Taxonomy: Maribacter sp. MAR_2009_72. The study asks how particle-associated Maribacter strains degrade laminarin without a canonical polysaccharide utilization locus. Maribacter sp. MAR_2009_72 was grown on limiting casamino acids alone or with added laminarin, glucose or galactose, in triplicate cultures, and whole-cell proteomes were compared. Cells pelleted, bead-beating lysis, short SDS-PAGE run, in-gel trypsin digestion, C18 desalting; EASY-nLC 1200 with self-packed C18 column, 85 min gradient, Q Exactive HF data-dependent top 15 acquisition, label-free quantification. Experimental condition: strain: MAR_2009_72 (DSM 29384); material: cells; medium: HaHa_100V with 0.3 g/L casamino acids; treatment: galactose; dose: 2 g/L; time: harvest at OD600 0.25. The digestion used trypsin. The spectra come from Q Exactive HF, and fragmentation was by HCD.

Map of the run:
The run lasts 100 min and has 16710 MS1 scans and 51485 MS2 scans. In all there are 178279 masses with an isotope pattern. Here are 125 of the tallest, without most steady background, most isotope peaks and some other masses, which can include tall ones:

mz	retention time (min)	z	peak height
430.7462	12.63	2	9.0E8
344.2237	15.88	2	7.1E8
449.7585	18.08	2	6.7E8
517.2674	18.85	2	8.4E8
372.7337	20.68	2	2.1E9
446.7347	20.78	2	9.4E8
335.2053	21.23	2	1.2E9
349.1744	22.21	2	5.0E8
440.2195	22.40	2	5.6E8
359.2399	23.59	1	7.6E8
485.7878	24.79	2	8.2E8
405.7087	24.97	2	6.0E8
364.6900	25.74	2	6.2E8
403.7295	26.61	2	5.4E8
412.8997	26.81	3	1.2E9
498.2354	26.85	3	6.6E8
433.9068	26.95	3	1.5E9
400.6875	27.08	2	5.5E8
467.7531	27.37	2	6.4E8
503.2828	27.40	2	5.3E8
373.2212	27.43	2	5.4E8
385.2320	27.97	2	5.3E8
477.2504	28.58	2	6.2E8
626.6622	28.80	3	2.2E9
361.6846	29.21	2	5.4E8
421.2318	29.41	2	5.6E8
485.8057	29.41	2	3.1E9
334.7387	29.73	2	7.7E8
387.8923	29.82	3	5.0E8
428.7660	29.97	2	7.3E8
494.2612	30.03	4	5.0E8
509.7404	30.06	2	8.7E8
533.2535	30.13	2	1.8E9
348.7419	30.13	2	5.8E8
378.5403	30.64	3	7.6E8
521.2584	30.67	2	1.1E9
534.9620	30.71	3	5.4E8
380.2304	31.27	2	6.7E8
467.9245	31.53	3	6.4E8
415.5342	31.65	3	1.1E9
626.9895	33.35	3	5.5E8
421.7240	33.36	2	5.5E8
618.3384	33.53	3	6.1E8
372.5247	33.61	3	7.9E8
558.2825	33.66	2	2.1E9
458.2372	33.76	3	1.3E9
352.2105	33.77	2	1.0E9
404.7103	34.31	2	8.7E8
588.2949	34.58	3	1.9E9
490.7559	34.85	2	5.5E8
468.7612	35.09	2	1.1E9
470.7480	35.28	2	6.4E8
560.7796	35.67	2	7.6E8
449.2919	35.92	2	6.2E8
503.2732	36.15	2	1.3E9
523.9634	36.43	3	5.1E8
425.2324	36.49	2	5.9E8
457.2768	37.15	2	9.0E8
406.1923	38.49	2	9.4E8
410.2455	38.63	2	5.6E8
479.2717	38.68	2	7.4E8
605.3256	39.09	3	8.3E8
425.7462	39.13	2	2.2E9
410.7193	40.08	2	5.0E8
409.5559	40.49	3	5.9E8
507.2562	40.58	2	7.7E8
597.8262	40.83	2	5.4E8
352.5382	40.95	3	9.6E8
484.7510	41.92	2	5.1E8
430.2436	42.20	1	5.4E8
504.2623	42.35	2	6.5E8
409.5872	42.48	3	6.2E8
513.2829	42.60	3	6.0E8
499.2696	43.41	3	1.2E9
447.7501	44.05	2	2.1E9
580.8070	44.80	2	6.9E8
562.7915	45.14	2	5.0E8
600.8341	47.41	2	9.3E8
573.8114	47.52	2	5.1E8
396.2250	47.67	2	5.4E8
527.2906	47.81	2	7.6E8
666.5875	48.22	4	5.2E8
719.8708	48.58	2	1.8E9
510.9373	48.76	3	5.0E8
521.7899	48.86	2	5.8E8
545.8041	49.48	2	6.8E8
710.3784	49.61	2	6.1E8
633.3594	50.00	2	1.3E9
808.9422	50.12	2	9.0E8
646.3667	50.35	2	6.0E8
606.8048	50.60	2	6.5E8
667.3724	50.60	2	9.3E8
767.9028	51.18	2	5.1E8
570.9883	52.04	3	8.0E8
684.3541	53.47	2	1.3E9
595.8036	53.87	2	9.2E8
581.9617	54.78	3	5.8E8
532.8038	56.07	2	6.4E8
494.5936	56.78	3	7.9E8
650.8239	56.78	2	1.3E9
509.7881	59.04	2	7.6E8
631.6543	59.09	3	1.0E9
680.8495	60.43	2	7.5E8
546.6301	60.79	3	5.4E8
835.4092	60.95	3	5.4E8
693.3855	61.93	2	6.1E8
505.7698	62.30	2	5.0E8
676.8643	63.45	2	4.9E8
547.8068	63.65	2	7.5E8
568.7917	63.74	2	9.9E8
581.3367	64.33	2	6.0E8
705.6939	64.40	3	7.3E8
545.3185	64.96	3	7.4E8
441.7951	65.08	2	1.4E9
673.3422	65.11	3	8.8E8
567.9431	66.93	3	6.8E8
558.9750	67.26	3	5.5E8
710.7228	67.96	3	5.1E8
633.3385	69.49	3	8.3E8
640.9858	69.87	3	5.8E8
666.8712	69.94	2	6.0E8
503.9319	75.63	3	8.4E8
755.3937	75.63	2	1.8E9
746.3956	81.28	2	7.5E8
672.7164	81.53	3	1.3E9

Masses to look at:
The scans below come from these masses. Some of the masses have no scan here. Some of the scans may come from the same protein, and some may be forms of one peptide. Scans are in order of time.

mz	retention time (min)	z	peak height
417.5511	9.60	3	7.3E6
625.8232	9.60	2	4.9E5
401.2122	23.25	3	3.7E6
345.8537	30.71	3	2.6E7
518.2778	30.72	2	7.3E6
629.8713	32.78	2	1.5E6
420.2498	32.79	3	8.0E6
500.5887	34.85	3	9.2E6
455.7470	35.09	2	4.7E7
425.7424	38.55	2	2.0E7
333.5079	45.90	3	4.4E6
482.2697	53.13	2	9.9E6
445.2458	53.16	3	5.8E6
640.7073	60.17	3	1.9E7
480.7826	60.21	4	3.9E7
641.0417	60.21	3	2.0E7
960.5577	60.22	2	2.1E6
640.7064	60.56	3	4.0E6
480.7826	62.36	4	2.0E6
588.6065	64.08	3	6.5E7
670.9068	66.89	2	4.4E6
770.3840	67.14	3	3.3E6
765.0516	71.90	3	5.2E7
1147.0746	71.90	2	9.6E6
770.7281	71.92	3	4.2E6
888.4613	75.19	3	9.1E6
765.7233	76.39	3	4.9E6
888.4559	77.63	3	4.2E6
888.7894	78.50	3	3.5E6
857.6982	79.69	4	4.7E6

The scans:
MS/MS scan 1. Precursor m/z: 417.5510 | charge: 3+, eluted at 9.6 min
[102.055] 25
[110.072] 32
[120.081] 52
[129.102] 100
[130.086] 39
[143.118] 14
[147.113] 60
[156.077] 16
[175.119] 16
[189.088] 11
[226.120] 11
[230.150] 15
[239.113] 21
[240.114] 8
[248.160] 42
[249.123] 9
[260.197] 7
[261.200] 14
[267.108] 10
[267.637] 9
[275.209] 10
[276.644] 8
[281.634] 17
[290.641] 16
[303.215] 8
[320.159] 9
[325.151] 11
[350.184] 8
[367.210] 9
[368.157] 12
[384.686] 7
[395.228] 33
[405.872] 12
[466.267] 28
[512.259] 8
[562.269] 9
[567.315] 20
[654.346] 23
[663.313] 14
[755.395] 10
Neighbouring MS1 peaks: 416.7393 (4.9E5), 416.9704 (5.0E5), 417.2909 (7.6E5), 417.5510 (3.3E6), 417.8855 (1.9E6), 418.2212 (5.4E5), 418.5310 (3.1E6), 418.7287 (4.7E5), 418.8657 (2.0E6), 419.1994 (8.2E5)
Annotated peaks: imm(E) = 102.055; imm(H) = 110.072; imm(F) = 120.081; y1-H2O = 129.102; y1-NH3 = 130.086; y1 = 147.113; int(TS) = 189.088; b2 = 230.150; int(TH) = 239.113; b4-NH3++ = 240.114; y2 = 248.160; int(FT) = 249.123; int(HE) = 267.108; b5-NH3++ = 290.641; int(TAF) = 320.159; b3-NH3 = 350.184; b3 = 367.210; int(THE) = 368.157; y3 = 395.228; y4 = 466.267; y5 = 567.315; y6 = 654.346; y7 = 755.395
Interpretation: KTHETSTAFTK
Assignment confidence: confident, 99%

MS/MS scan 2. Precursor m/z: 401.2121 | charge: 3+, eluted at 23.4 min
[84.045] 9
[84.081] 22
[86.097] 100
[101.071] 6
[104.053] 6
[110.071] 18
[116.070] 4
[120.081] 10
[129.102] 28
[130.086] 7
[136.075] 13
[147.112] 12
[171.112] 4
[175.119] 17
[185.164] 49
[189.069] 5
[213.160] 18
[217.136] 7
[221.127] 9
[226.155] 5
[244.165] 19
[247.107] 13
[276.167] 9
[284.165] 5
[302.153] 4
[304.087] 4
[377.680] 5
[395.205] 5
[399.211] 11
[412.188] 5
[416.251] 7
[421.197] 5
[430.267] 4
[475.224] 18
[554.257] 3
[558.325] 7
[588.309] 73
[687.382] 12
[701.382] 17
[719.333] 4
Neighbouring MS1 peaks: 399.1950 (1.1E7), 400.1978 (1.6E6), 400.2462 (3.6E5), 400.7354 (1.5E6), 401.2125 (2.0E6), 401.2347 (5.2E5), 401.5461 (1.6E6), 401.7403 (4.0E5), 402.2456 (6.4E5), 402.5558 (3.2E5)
Annotated peaks: imm(E-H2O) = 84.045; imm(K-NH3) = 84.081; imm(L/I) = 86.097; a1 = 101.071; imm(H) = 110.071; y1-H2O = 129.102; y1-NH3 = 130.086; imm(Y) = 136.075; y1 = 147.112; y2-H2O = 226.155; y2 = 244.165; y5++ = 284.165; b6-H2O++ = 377.680; precursor-H2O+++ = 395.205; y7++ = 399.211; b7-H2O++ = 421.197; y4 = 430.267
Interpretation: QYLTEHSVPK
Assignment confidence: confident, 99%

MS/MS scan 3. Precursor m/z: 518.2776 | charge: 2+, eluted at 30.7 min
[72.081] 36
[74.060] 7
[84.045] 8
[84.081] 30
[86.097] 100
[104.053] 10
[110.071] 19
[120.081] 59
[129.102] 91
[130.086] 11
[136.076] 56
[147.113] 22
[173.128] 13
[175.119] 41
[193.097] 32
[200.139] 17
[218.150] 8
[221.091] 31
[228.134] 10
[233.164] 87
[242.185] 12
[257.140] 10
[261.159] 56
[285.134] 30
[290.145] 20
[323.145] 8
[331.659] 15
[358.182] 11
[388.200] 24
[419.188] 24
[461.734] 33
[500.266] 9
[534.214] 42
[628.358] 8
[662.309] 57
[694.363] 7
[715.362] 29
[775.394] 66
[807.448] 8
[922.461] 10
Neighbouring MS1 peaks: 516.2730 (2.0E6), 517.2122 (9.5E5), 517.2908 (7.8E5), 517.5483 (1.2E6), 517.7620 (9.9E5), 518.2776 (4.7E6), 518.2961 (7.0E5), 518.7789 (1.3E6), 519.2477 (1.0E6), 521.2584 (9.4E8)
Annotated peaks: imm(E-H2O) = 84.045; imm(K-NH3) = 84.081; imm(L/I) = 86.097; imm(F) = 120.081; y1 = 175.119; a2 = 233.164; int(LK) = 242.185; b2 = 261.159; y2 = 290.145; y5-NH3++ = 323.145; y5++ = 331.659; y6++ = 388.200; y3 = 419.188; y7++ = 461.734; y4 = 534.214; y5 = 662.309; y6 = 775.394; y7 = 922.461
Interpretation: LFLKDEDR
Assignment confidence: confident, 99%

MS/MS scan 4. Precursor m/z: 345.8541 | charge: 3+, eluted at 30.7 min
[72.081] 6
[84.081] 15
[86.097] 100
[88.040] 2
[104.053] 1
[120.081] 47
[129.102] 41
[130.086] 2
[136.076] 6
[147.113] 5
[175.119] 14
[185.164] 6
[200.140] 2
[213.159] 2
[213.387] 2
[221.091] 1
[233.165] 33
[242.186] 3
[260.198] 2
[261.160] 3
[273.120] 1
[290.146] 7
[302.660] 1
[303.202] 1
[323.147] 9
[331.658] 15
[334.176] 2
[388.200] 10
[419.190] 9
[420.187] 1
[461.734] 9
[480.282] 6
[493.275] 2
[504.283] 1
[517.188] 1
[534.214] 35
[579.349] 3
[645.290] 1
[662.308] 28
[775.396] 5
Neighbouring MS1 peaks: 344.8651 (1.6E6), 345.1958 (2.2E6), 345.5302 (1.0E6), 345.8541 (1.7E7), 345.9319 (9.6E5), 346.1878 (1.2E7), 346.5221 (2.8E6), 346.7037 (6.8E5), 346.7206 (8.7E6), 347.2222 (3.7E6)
Same neutral mass as scan 3, in a different charge state and at about the same time. Shared peaks include scan 3's y2, y3, y4, y5, y5++, y6, y6++ and y7++.
Annotated peaks: imm(K-NH3) = 84.081; imm(L/I) = 86.097; imm(D) = 88.040; imm(F) = 120.081; y1 = 175.119; a2 = 233.165; int(LK) = 242.186; b2 = 261.160; y2-NH3 = 273.120; y2 = 290.146; y5-NH3++ = 323.147; y5++ = 331.658; y6++ = 388.200; y3 = 419.190; y7++ = 461.734; int(FLKD) = 504.283; y4-NH3 = 517.188; y4 = 534.214; y5-NH3 = 645.290; y5 = 662.308; y6 = 775.396
Interpretation: LFLKDEDR
Assignment confidence: confident, 99%

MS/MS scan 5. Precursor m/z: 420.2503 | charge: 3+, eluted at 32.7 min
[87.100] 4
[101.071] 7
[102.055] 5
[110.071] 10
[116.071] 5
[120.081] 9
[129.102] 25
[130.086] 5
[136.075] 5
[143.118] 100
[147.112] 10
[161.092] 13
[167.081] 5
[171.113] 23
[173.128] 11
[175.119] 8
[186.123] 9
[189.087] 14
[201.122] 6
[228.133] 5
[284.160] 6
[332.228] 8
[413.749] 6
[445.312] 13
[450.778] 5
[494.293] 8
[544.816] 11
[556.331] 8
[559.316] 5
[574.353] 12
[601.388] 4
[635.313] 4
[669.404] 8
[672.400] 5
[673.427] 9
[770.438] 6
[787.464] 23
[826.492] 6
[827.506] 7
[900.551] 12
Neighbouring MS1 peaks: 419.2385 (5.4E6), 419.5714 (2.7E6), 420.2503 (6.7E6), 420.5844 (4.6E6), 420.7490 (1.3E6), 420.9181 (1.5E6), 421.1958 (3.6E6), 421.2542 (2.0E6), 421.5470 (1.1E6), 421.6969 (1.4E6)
Annotated peaks: imm(E) = 102.055; y1-H2O = 129.102; y1-NH3 = 130.086; a2 = 143.118; y1 = 147.112; int(TS-CO) = 161.092; b2 = 171.113; int(VT-CO) = 173.128; int(GK) = 186.123; int(TS) = 189.087; int(VT) = 201.122; int(LN) = 228.133; y3 = 332.228; y4 = 445.312; y8++ = 450.778; y9++ = 494.293; y10++ = 544.816; y5 = 574.353; y6 = 673.427; y7-NH3 = 770.438; y7 = 787.464; y8 = 900.551
Interpretation: AVTSLNVELGKK
Assignment confidence: confident, 99%
From: Octanoyltransferase (lipB, A0ABY0U1S4, Maribacter dokdonensis)

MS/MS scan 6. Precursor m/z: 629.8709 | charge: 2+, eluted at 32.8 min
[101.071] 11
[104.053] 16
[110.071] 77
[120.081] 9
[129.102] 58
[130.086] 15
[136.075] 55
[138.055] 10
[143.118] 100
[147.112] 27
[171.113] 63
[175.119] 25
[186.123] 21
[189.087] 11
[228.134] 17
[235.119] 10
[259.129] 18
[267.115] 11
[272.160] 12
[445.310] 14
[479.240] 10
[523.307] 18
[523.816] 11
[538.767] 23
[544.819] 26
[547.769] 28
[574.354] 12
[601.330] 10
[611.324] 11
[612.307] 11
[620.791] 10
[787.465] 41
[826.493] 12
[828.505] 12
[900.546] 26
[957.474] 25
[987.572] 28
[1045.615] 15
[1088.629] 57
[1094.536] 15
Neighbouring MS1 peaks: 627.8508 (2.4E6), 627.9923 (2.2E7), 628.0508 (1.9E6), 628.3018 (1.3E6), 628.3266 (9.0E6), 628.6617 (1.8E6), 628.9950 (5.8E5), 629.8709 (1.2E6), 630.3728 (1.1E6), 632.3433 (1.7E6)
Same neutral mass as scan 5, at another charge and at about the same time. The peaks in common include that scan's b2, y1, y4, y5, y7, y8 and y10++.
Annotated peaks: y1-H2O = 129.102; y1-NH3 = 130.086; a2 = 143.118; y1 = 147.112; b2 = 171.113; int(GK) = 186.123; int(TS) = 189.087; int(LN) = 228.134; b3 = 272.160; y4 = 445.310; y10++ = 544.819; y5 = 574.354; y7 = 787.465; y8 = 900.546; y9 = 987.572; y10 = 1088.629
Interpretation: AVTSLNVELGKK
Assignment confidence: confident, 99%
From: Octanoyltransferase (lipB, A0ABY0U1S4, Maribacter dokdonensis)

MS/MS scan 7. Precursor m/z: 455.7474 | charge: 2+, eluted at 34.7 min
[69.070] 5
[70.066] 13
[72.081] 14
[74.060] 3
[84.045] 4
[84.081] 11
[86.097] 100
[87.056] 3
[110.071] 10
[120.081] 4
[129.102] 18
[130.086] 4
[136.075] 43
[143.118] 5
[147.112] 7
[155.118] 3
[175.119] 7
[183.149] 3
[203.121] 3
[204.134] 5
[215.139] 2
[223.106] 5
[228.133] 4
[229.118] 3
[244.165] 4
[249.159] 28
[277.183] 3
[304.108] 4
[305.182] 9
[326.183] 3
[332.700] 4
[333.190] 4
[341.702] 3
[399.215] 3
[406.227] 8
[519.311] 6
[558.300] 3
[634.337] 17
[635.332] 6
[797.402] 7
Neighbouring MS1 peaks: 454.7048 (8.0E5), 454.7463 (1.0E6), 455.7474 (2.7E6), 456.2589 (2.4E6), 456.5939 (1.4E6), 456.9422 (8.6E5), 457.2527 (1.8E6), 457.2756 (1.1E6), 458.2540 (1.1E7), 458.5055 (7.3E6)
Annotated peaks: imm(T) = 74.060; imm(K-NH3) = 84.081; imm(L/I) = 86.097; y1-H2O = 129.102; y1-NH3 = 130.086; imm(Y) = 136.075; y1 = 147.112; y2 = 204.134; int(LT) = 215.139; int(DL) = 229.118; a2 = 249.159; y3 = 305.182; y4 = 406.227; y5 = 519.311; y6 = 634.337; y7 = 797.402
Interpretation: IYDLTTGK
Assignment confidence: confident, 99%

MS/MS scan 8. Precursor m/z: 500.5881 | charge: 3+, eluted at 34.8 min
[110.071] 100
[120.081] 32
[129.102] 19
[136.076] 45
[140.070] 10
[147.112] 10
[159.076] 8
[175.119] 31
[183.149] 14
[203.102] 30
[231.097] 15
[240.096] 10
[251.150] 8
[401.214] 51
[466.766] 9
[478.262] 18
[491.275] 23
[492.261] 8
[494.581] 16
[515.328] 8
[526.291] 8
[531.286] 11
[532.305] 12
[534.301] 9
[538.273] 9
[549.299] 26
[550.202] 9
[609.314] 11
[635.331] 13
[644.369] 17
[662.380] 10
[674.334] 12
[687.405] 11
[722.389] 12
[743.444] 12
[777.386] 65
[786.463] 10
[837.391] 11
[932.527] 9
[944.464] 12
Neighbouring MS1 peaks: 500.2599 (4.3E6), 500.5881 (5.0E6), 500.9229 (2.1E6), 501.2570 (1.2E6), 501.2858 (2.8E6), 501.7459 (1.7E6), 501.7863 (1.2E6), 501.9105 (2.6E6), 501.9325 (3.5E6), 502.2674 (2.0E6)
Annotated peaks: imm(H) = 110.071; imm(Y) = 136.076; y1 = 175.119; a2 = 203.102; b2 = 231.097; int(LH) = 251.150; y4 = 492.261; precursor-H2O+++ = 494.581; y11++ = 635.331; y7 = 777.386
Interpretation: TELELHPTSPGYR
Assignment confidence: probable, 90%
From: Asparagine synthetase B (CJ263_01275, A0A223V194, Maribacter cobaltidurans)

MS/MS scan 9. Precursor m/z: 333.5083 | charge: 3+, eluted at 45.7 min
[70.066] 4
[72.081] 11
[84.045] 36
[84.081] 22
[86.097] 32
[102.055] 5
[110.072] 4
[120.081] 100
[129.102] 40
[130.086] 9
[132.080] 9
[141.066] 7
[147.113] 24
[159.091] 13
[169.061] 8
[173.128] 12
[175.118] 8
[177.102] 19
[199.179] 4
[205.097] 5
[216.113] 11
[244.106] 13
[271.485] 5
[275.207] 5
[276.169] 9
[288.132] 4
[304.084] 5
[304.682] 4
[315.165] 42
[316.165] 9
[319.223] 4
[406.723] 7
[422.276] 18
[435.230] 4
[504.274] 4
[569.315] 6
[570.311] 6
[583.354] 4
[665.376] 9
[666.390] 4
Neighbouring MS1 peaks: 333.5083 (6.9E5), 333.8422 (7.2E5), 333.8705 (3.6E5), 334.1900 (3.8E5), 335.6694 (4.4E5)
Annotated peaks: imm(E-H2O) = 84.045; imm(K-NH3) = 84.081; a1 = 102.055; imm(F) = 120.081; y1-H2O = 129.102; y1-NH3 = 130.086; y1 = 147.113; imm(W) = 159.091; b2-H2O = 169.061; y6+++ = 271.485; y2 = 275.207; y4++ = 304.682; y6++ = 406.723; y3 = 422.276; y7++ = 435.230; y5 = 665.376
Interpretation: EGFGWFKK
Assignment confidence: confident, 99%

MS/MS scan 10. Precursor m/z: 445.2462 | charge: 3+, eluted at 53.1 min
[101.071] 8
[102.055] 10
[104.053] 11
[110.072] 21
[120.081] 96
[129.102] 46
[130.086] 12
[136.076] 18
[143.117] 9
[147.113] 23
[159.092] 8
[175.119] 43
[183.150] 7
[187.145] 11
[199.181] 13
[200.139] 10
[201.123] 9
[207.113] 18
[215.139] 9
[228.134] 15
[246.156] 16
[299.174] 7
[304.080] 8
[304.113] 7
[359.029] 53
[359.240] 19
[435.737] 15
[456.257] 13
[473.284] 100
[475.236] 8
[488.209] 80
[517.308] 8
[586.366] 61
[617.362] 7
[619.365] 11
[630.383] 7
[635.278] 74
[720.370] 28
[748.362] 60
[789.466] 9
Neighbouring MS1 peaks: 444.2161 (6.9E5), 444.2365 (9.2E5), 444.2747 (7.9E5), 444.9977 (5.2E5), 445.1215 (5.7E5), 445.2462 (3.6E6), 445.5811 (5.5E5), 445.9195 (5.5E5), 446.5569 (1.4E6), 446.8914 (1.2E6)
Annotated peaks: imm(E) = 102.055; imm(F) = 120.081; y1 = 175.119; int(IN-CO) = 200.139; int(IN) = 228.134; y2 = 246.156; y3 = 359.240; y4-NH3 = 456.257; y4 = 473.284; b4 = 488.209; y5 = 586.366; b5 = 635.278; a6 = 720.370; b6 = 748.362
Interpretation: RSEDFLINLAR
Assignment confidence: confident, 99%

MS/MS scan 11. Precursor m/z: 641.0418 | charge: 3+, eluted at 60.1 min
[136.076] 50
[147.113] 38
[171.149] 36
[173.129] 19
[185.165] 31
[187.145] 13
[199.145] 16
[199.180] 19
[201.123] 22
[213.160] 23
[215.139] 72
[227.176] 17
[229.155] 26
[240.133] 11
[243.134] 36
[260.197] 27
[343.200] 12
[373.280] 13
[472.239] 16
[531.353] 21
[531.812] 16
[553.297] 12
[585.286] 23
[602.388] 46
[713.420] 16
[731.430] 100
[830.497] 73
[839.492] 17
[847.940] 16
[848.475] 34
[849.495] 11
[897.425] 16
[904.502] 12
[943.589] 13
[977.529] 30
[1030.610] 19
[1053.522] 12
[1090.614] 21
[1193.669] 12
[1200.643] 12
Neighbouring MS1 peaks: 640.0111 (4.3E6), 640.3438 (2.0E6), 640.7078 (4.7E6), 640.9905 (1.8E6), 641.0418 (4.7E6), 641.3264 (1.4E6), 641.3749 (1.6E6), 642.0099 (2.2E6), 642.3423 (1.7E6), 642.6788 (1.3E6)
Annotated peaks: imm(Y) = 136.076; y1 = 147.113; int(SL-CO) = 173.129; int(LV-CO) = 185.165; y3++ = 187.145; int(LI-CO) = 199.180; int(SL) = 201.123; int(LV) = 213.160; a2 = 215.139; int(LI) = 227.176; b2 = 243.134; y2 = 260.197; int(ASAL) = 343.200; y3 = 373.280; y5 = 531.353; y6 = 602.388; y7-H2O = 713.420; y7 = 731.430; y8 = 830.497; y15++ = 839.492; y9 = 943.589; b8 = 977.529; y10 = 1030.610; b9 = 1090.614; y11 = 1193.669
Interpretation: IEKDKLYSLVEASALIK at M+1
Assignment confidence: confident, 99%

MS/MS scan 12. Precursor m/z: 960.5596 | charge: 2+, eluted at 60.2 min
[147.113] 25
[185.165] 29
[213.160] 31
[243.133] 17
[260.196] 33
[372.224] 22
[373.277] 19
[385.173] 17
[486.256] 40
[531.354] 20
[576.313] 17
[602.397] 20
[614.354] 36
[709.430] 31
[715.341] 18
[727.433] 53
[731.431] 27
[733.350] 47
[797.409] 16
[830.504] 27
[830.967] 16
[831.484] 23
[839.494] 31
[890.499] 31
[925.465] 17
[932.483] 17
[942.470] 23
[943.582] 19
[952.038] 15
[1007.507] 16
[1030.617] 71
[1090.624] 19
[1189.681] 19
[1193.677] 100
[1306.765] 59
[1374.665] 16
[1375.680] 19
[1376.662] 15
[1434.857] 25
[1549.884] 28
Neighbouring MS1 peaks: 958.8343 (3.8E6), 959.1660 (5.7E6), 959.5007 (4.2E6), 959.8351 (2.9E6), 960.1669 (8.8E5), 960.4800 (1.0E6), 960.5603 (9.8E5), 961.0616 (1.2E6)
Annotated peaks: y1 = 147.113; int(LV-CO) = 185.165; int(LV) = 213.160; b2 = 243.133; y2 = 260.196; int(KDK) = 372.224; y3 = 373.277; b4 = 486.256; y5 = 531.354; b5 = 614.354; b6-H2O = 709.430; b6 = 727.433; y7 = 731.431; y8 = 830.504; b15++ = 830.967; y15++ = 839.494; b7 = 890.499; y9 = 943.582; precursor-NH3++ = 952.038; y10 = 1030.617; b9 = 1090.624; b10 = 1189.681; y11 = 1193.677; y12 = 1306.765; y13 = 1434.857; y14 = 1549.884
Interpretation: IEKDKLYSLVEASALIK
Assignment confidence: confident, 99%

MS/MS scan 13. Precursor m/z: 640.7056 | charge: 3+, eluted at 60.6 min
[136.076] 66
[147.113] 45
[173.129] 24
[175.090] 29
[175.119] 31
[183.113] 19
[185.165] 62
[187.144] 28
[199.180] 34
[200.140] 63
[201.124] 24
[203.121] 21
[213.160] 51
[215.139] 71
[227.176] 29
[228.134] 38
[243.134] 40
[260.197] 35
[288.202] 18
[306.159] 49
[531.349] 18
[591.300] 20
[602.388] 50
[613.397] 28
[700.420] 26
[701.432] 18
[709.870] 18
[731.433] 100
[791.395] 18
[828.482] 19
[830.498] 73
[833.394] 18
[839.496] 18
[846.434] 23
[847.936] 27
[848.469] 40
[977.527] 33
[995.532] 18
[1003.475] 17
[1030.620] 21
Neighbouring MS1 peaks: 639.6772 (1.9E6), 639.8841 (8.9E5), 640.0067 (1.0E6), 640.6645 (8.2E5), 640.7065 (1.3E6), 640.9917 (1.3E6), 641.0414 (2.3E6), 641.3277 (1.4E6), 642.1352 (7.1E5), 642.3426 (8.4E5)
The same neutral mass as scan 12, at another charge and at about the same time. Shared peaks include scan 12's b2, y1, y2, y5, y7, y8, y10 and y15++.
Annotated peaks: imm(Y) = 136.076; y1 = 147.113; int(SL-CO) = 173.129; int(SL-H2O) = 183.113; int(LV-CO) = 185.165; y3++ = 187.144; int(LI-CO) = 199.180; int(SL) = 201.124; int(LV) = 213.160; a2 = 215.139; int(LI) = 227.176; b2 = 243.134; y2 = 260.197; y5 = 531.349; y6 = 602.388; y7 = 731.433; y8 = 830.498; y15++ = 839.496; b8 = 977.527; y10 = 1030.620
Interpretation: IEKDKLYSLVEASALIK
Assignment confidence: confident, 99%

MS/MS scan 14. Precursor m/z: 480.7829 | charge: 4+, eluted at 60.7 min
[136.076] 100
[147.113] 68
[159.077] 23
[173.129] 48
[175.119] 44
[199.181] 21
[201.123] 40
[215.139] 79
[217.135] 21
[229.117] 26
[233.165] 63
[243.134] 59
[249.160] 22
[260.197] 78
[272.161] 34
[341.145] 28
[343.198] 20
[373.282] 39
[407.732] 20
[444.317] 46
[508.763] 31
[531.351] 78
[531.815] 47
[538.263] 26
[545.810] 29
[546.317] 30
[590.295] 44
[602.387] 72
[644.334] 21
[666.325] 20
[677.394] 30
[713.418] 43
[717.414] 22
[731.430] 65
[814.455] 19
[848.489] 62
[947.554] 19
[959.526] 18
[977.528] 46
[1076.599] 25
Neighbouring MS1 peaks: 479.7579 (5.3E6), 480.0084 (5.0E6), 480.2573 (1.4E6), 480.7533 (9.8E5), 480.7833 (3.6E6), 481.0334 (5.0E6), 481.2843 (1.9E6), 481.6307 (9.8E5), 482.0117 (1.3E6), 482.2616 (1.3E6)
The same neutral mass as scan 12, at another charge. Recurring here: that scan's b2, y1, y2, y3, y5 and y7.
Annotated peaks: imm(Y) = 136.076; y1 = 147.113; int(AS) = 159.077; int(SL-CO) = 173.129; int(SL) = 201.123; a2 = 215.139; int(VE) = 229.117; b2 = 243.134; y2 = 260.197; int(SAL) = 272.161; int(ASAL) = 343.198; y3 = 373.282; y4 = 444.317; y5 = 531.351; b9++ = 545.810; b9++ 13C = 546.317; y6 = 602.387; y7-H2O = 713.418; y7 = 731.430; b8-H2O = 959.526; b8 = 977.528
Interpretation: IEKDKLYSLVEASALIK
Assignment confidence: confident, 99%

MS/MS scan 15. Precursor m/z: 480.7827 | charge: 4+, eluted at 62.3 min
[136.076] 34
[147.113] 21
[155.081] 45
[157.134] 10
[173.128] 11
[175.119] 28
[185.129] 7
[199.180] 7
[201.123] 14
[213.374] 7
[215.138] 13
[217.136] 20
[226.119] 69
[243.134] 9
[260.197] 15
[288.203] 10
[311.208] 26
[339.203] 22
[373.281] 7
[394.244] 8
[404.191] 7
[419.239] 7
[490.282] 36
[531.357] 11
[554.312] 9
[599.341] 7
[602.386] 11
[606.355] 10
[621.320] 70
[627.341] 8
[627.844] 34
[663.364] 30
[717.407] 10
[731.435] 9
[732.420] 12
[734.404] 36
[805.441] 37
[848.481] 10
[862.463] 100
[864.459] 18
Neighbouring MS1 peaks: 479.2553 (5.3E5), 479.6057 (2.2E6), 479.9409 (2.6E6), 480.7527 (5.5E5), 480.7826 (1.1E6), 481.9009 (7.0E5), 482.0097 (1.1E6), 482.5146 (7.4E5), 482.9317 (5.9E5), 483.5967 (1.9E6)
The same precursor as scan 14, but 2 min later. Recurring here: scan 14's b2, y1, y2, y3, y5, y6 and y7.
Annotated peaks: imm(Y) = 136.076; y1 = 147.113; a2 = 215.138; b2 = 243.134; y2 = 260.197; y3 = 373.281; y5 = 531.357; b15+++ = 554.312; y6 = 602.386; y7 = 731.435
Interpretation: IEKDKLYSLVEASALIK
Assignment confidence: probable, 90%

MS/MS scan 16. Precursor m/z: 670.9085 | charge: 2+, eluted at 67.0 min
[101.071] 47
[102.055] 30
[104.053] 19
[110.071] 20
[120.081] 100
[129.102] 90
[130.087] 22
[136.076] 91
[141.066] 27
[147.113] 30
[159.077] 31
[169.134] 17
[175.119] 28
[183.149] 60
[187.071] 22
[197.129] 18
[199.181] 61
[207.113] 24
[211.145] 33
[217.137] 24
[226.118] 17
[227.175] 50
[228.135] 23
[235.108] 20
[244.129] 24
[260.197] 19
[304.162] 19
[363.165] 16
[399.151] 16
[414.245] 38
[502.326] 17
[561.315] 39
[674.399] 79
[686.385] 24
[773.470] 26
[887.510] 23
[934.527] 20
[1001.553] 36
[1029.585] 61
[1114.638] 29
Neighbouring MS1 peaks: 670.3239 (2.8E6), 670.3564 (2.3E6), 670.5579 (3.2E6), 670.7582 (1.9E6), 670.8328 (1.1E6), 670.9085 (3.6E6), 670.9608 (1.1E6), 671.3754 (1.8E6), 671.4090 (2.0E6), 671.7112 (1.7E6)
Annotated peaks: imm(F) = 120.081; y1 = 175.119; a2 = 199.181; b2 = 227.175; y4 = 414.245; y5 = 561.315; y6 = 674.399; y7 = 773.470; y8 = 887.510; y9 = 1001.553; y10 = 1114.638
Interpretation: LILNNVLFPAAR
Assignment confidence: confident, 99%
From: Asparagine synthetase B (CJ263_01275, A0A223V194, Maribacter cobaltidurans)

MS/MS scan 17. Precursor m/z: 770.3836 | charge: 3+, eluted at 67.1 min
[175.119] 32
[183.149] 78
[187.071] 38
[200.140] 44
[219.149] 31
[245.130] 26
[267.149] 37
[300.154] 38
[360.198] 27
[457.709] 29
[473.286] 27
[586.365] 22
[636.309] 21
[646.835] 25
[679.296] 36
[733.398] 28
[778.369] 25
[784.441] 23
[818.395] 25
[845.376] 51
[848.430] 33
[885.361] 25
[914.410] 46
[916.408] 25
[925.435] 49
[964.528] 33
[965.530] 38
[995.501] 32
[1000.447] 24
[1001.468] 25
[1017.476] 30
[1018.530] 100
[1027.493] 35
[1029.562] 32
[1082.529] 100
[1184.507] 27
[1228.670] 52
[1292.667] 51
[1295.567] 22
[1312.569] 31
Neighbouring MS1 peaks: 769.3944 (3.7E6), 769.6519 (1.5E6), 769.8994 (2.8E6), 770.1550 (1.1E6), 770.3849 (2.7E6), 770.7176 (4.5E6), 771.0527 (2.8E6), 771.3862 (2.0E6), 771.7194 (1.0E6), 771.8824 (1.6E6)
Annotated peaks: y1 = 175.119; a2 = 219.149; y3 = 360.198; y4 = 473.286; y5 = 586.365; y11++ = 646.835; y6 = 733.398; y7 = 848.430; y8 = 995.501; b9-NH3 = 1000.447; b9 = 1017.476; y9-CH4SO = 1018.530; y9 = 1082.529; y11-CH4SO = 1228.670; y11 = 1292.667
Interpretation: VFNQQNSAQPISFDM[Oxidation]LLNAR
Assignment confidence: confident, 99%

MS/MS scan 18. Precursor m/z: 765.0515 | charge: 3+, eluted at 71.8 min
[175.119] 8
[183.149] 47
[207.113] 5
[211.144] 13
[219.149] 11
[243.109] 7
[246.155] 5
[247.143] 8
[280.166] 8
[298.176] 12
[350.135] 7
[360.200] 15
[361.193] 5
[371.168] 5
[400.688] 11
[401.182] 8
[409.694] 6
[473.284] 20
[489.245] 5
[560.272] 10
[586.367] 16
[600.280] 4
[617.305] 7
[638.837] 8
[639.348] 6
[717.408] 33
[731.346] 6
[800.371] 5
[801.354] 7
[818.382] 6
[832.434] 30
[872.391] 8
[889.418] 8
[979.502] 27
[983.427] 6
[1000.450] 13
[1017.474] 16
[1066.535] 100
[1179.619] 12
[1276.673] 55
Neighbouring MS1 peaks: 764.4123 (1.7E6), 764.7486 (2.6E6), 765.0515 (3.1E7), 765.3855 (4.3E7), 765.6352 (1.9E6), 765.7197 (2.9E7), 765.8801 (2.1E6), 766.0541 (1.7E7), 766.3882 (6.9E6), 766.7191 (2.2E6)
Compared with scan 17, this peptide measures about 16.00 Da lighter. Recurring here: that scan's b9, y1, y3, y4 and y5. Shifted by that mass: that scan's y6 to 717.408, y7 to 832.434, y8 to 979.502, y9 to 1066.535, y11 to 1276.673.
Annotated peaks: y1 = 175.119; int(PI-CO) = 183.149; int(PI) = 211.144; a2 = 219.149; int(NQ) = 243.109; y2 = 246.155; b2 = 247.143; int(PIS-H2O) = 280.166; int(PIS) = 298.176; int(SFD) = 350.135; y3 = 360.200; int(NQQ) = 371.168; y4 = 473.284; b4 = 489.245; int(PISFD) = 560.272; y5 = 586.367; b5-NH3 = 600.280; b5 = 617.305; y11++ = 638.837; y6 = 717.408; b6 = 731.346; b7-H2O = 800.371; b7-NH3 = 801.354; b7 = 818.382; y7 = 832.434; b8-NH3 = 872.391; b8 = 889.418; y8 = 979.502; b9-NH3 = 1000.450; b9 = 1017.474; y9 = 1066.535; y10 = 1179.619; y11 = 1276.673
Interpretation: VFNQQNSAQPISFDMLLNAR
Assignment confidence: confident, 99%

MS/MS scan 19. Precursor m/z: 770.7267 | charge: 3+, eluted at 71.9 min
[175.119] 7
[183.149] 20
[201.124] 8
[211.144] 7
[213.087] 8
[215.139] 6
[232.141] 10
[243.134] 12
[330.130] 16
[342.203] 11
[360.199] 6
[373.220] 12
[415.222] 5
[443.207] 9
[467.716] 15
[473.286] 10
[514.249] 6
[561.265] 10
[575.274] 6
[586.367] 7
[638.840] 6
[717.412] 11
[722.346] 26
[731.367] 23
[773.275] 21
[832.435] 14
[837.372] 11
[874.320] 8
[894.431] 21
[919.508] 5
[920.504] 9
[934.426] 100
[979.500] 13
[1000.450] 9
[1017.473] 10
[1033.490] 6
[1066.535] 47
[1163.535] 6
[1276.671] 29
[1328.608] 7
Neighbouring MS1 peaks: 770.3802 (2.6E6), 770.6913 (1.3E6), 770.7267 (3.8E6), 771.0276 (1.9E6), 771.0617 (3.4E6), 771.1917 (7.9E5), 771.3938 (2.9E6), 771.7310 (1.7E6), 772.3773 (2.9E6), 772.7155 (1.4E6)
Annotated peaks: y1 = 175.119; y3 = 360.199; y4 = 473.286; y5 = 586.367; y6 = 717.412; y7 = 832.435; y8 = 979.500; b9-NH3 = 1000.450; b9 = 1017.473; y9 = 1066.535
Interpretation: VFNQQNSAQP[Oxidation]ISFDMLLNAR at M+1
Assignment confidence: likely, 75%

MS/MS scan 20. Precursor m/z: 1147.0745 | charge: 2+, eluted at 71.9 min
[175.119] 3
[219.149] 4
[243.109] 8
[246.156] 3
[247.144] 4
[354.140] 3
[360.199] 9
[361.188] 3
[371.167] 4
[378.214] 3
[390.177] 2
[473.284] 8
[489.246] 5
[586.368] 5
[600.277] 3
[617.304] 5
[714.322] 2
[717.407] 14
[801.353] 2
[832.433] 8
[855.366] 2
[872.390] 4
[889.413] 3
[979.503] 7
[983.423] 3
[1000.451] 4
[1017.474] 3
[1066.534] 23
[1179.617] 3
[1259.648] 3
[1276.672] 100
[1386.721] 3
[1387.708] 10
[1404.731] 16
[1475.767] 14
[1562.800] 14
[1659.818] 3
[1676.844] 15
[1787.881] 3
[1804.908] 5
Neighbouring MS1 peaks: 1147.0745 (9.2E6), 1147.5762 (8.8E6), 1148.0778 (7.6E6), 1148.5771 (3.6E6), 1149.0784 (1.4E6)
Same neutral mass as scan 18, at another charge and at about the same time. The peaks in common include that scan's y4, y5, y6, y7, y8, y9, y10 and y11.
Annotated peaks: y1 = 175.119; a2 = 219.149; int(NQ) = 243.109; y2 = 246.156; b2 = 247.144; y3 = 360.199; b3 = 361.188; int(NQQ) = 371.167; int(FNQ) = 390.177; y4 = 473.284; b4 = 489.246; y5 = 586.368; b5-NH3 = 600.277; b5 = 617.304; b6-NH3 = 714.322; y6 = 717.407; b7-NH3 = 801.353; y7 = 832.433; b8-NH3 = 872.390; b8 = 889.413; y8 = 979.503; b9-NH3 = 1000.451; b9 = 1017.474; y9 = 1066.534; y10 = 1179.617; y11-NH3 = 1259.648; y11 = 1276.672; y12-H2O = 1386.721; y12-NH3 = 1387.708; y12 = 1404.731; y13 = 1475.767; y14 = 1562.800; y15-NH3 = 1659.818; y15 = 1676.844; y16-NH3 = 1787.881; y16 = 1804.908
Interpretation: VFNQQNSAQPISFDMLLNAR
Assignment confidence: confident, 99%

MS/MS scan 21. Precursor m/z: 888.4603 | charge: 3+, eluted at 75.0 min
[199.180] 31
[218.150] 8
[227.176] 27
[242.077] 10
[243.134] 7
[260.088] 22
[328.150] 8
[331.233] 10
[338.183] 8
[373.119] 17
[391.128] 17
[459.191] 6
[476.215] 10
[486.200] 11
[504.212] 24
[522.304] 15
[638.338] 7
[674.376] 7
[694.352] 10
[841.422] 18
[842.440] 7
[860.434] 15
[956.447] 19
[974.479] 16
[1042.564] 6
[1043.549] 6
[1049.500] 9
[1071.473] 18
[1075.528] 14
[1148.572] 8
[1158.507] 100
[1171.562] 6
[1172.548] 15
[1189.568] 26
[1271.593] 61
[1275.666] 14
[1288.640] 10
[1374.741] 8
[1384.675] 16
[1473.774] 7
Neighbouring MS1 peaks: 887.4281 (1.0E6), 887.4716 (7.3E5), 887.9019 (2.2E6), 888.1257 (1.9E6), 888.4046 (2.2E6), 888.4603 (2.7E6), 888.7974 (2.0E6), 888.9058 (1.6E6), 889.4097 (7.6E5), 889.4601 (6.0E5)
Annotated peaks: a2 = 199.180; y2 = 218.150; b2 = 227.176; y3 = 331.233; b11++ = 638.338; y6 = 674.376; y13++ = 694.352; y8 = 860.434; y9 = 974.479; y10 = 1075.528; y11-H2O = 1171.562; y11-NH3 = 1172.548; y11 = 1189.568; b11 = 1275.666; y12 = 1288.640; b12 = 1374.741
Interpretation: ILLDDGKLMFEVVNTNGEDEVLAK at M+1
Assignment confidence: probable, 90%

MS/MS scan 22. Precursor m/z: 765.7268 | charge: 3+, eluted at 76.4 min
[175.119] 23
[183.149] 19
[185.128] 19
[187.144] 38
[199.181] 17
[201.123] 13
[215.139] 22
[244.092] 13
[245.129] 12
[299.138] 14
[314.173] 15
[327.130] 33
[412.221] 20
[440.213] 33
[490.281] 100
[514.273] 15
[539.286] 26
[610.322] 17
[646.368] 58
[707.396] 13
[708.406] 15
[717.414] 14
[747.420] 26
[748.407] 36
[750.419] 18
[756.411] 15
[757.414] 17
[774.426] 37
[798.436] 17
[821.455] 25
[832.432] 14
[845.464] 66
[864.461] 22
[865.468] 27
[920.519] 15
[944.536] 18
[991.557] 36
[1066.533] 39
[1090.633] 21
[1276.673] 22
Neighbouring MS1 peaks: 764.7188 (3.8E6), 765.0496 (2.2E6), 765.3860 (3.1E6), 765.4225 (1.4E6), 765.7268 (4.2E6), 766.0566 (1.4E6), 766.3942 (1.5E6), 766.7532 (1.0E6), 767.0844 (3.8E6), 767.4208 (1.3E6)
Annotated peaks: y1 = 175.119; y6 = 717.414; y7 = 832.432; y9 = 1066.533; y11 = 1276.673
Interpretation: VFNQQNSAQPISFDMLLNAR at M+2
Assignment confidence: likely, 70%

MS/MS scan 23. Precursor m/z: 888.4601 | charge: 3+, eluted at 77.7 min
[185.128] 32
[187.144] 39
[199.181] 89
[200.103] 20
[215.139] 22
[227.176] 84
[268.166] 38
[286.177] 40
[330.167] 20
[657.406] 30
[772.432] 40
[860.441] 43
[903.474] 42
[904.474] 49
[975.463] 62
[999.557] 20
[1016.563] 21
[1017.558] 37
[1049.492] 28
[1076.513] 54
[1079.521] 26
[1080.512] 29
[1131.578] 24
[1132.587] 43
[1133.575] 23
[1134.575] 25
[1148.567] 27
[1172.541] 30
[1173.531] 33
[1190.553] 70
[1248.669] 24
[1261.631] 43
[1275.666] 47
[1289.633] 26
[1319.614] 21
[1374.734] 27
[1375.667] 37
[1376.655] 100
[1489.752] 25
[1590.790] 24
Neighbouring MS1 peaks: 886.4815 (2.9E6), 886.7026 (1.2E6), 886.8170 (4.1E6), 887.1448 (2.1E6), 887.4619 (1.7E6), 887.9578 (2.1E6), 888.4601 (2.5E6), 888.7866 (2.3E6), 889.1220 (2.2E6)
Annotated peaks: a2 = 199.181; b2 = 227.176; y8 = 860.441; y9 = 975.463; b9 = 999.557; y10 = 1076.513; y11-H2O = 1172.541; y11-NH3 = 1173.531; y11 = 1190.553; b11 = 1275.666; y12 = 1289.633; b12 = 1374.734
Interpretation: ILLDDGKLMFEVVNTN[Deamidated]GEDEVLAK
Assignment confidence: probable, 90%

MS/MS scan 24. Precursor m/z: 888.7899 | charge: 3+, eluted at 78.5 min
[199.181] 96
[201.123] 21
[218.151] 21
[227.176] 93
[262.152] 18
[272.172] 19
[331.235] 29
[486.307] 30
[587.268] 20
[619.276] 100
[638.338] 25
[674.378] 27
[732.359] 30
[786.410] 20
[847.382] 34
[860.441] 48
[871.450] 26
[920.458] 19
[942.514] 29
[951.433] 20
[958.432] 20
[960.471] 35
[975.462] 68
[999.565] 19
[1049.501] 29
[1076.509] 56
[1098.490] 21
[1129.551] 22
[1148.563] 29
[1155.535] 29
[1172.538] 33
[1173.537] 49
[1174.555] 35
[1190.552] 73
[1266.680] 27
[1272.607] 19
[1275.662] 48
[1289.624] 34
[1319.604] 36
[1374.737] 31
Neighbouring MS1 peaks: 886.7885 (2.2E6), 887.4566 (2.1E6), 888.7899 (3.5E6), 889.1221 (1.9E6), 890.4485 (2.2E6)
Annotated peaks: a2 = 199.181; y2-NH3 = 201.123; y2 = 218.151; b2 = 227.176; y3 = 331.235; y11-NH3++ = 587.268; b11++ = 638.338; y6 = 674.378; y8 = 860.441; y9-NH3 = 958.432; y9 = 975.462; b9 = 999.565; y10 = 1076.509; y11-H2O = 1172.538; y11-NH3 = 1173.537; y11 = 1190.552; y12-NH3 = 1272.607; b11 = 1275.662; y12 = 1289.624; b12 = 1374.737
Interpretation: ILLDDGKLMFEVVNTN[Deamidated]GEDEVLAK at M+1
Assignment confidence: probable, 90%

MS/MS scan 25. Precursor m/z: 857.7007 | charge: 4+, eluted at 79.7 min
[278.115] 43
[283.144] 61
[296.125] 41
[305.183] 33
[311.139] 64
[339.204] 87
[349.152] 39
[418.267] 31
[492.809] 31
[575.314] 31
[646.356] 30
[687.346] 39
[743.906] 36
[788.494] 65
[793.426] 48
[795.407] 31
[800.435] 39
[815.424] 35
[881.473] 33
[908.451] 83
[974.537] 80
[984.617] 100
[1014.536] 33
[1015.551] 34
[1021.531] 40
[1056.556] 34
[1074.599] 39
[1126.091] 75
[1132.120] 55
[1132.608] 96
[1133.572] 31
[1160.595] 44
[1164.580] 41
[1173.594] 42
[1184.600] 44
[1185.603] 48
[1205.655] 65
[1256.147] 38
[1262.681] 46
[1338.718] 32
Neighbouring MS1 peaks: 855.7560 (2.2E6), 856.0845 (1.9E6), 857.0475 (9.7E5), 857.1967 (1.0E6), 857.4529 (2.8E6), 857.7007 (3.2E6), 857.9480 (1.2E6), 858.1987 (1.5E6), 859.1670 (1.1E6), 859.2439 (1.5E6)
Annotated peaks: no ion series assigned
Interpretation: not identified

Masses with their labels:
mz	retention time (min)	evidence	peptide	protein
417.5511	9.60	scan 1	KTHETSTAFTK	-
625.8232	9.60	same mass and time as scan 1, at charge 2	KTHETSTAFTK	-
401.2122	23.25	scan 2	QYLTEHSVPK	-
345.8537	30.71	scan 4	LFLKDEDR	-
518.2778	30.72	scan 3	LFLKDEDR	-
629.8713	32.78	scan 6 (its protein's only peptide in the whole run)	AVTSLNVELGKK	lipB (rests on one peptide)
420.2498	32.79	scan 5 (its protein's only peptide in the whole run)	AVTSLNVELGKK	lipB (rests on one peptide)
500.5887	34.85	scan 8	TELELHPTSPGYR	Asparagine synthetase B (A0A223V194)
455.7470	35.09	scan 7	IYDLTTGK	-
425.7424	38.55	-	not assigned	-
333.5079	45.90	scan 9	EGFGWFKK	-
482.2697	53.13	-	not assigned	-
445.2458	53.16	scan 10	RSEDFLINLAR	-
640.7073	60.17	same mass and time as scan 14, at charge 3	IEKDKLYSLVEASALIK	-
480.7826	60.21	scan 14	IEKDKLYSLVEASALIK	-
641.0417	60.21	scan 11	IEKDKLYSLVEASALIK at M+1	-
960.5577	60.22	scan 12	IEKDKLYSLVEASALIK	-
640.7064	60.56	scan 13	IEKDKLYSLVEASALIK	-
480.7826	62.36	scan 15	IEKDKLYSLVEASALIK	-
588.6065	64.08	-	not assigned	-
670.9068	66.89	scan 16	LILNNVLFPAAR	Asparagine synthetase B (A0A223V194)
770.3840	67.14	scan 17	VFNQQNSAQPISFDM[Oxidation]LLNAR	-
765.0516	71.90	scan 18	VFNQQNSAQPISFDMLLNAR	-
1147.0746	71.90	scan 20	VFNQQNSAQPISFDMLLNAR	-
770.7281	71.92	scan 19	VFNQQNSAQP[Oxidation]ISFDMLLNAR at M+1 (uncertain)	-
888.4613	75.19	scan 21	ILLDDGKLMFEVVNTNGEDEVLAK at M+1	-
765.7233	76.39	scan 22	VFNQQNSAQPISFDMLLNAR at M+2 (uncertain)	-
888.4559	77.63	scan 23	ILLDDGKLMFEVVNTN[Deamidated]GEDEVLAK	-
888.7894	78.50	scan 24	ILLDDGKLMFEVVNTN[Deamidated]GEDEVLAK at M+1	-
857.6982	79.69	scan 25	not assigned	-

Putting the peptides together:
- Scans 8 and 16: 2 peptides of Asparagine synthetase B (CJ263_01275, A0A223V194, Maribacter cobaltidurans). These scans cover residues 390-414 of its 420 residues.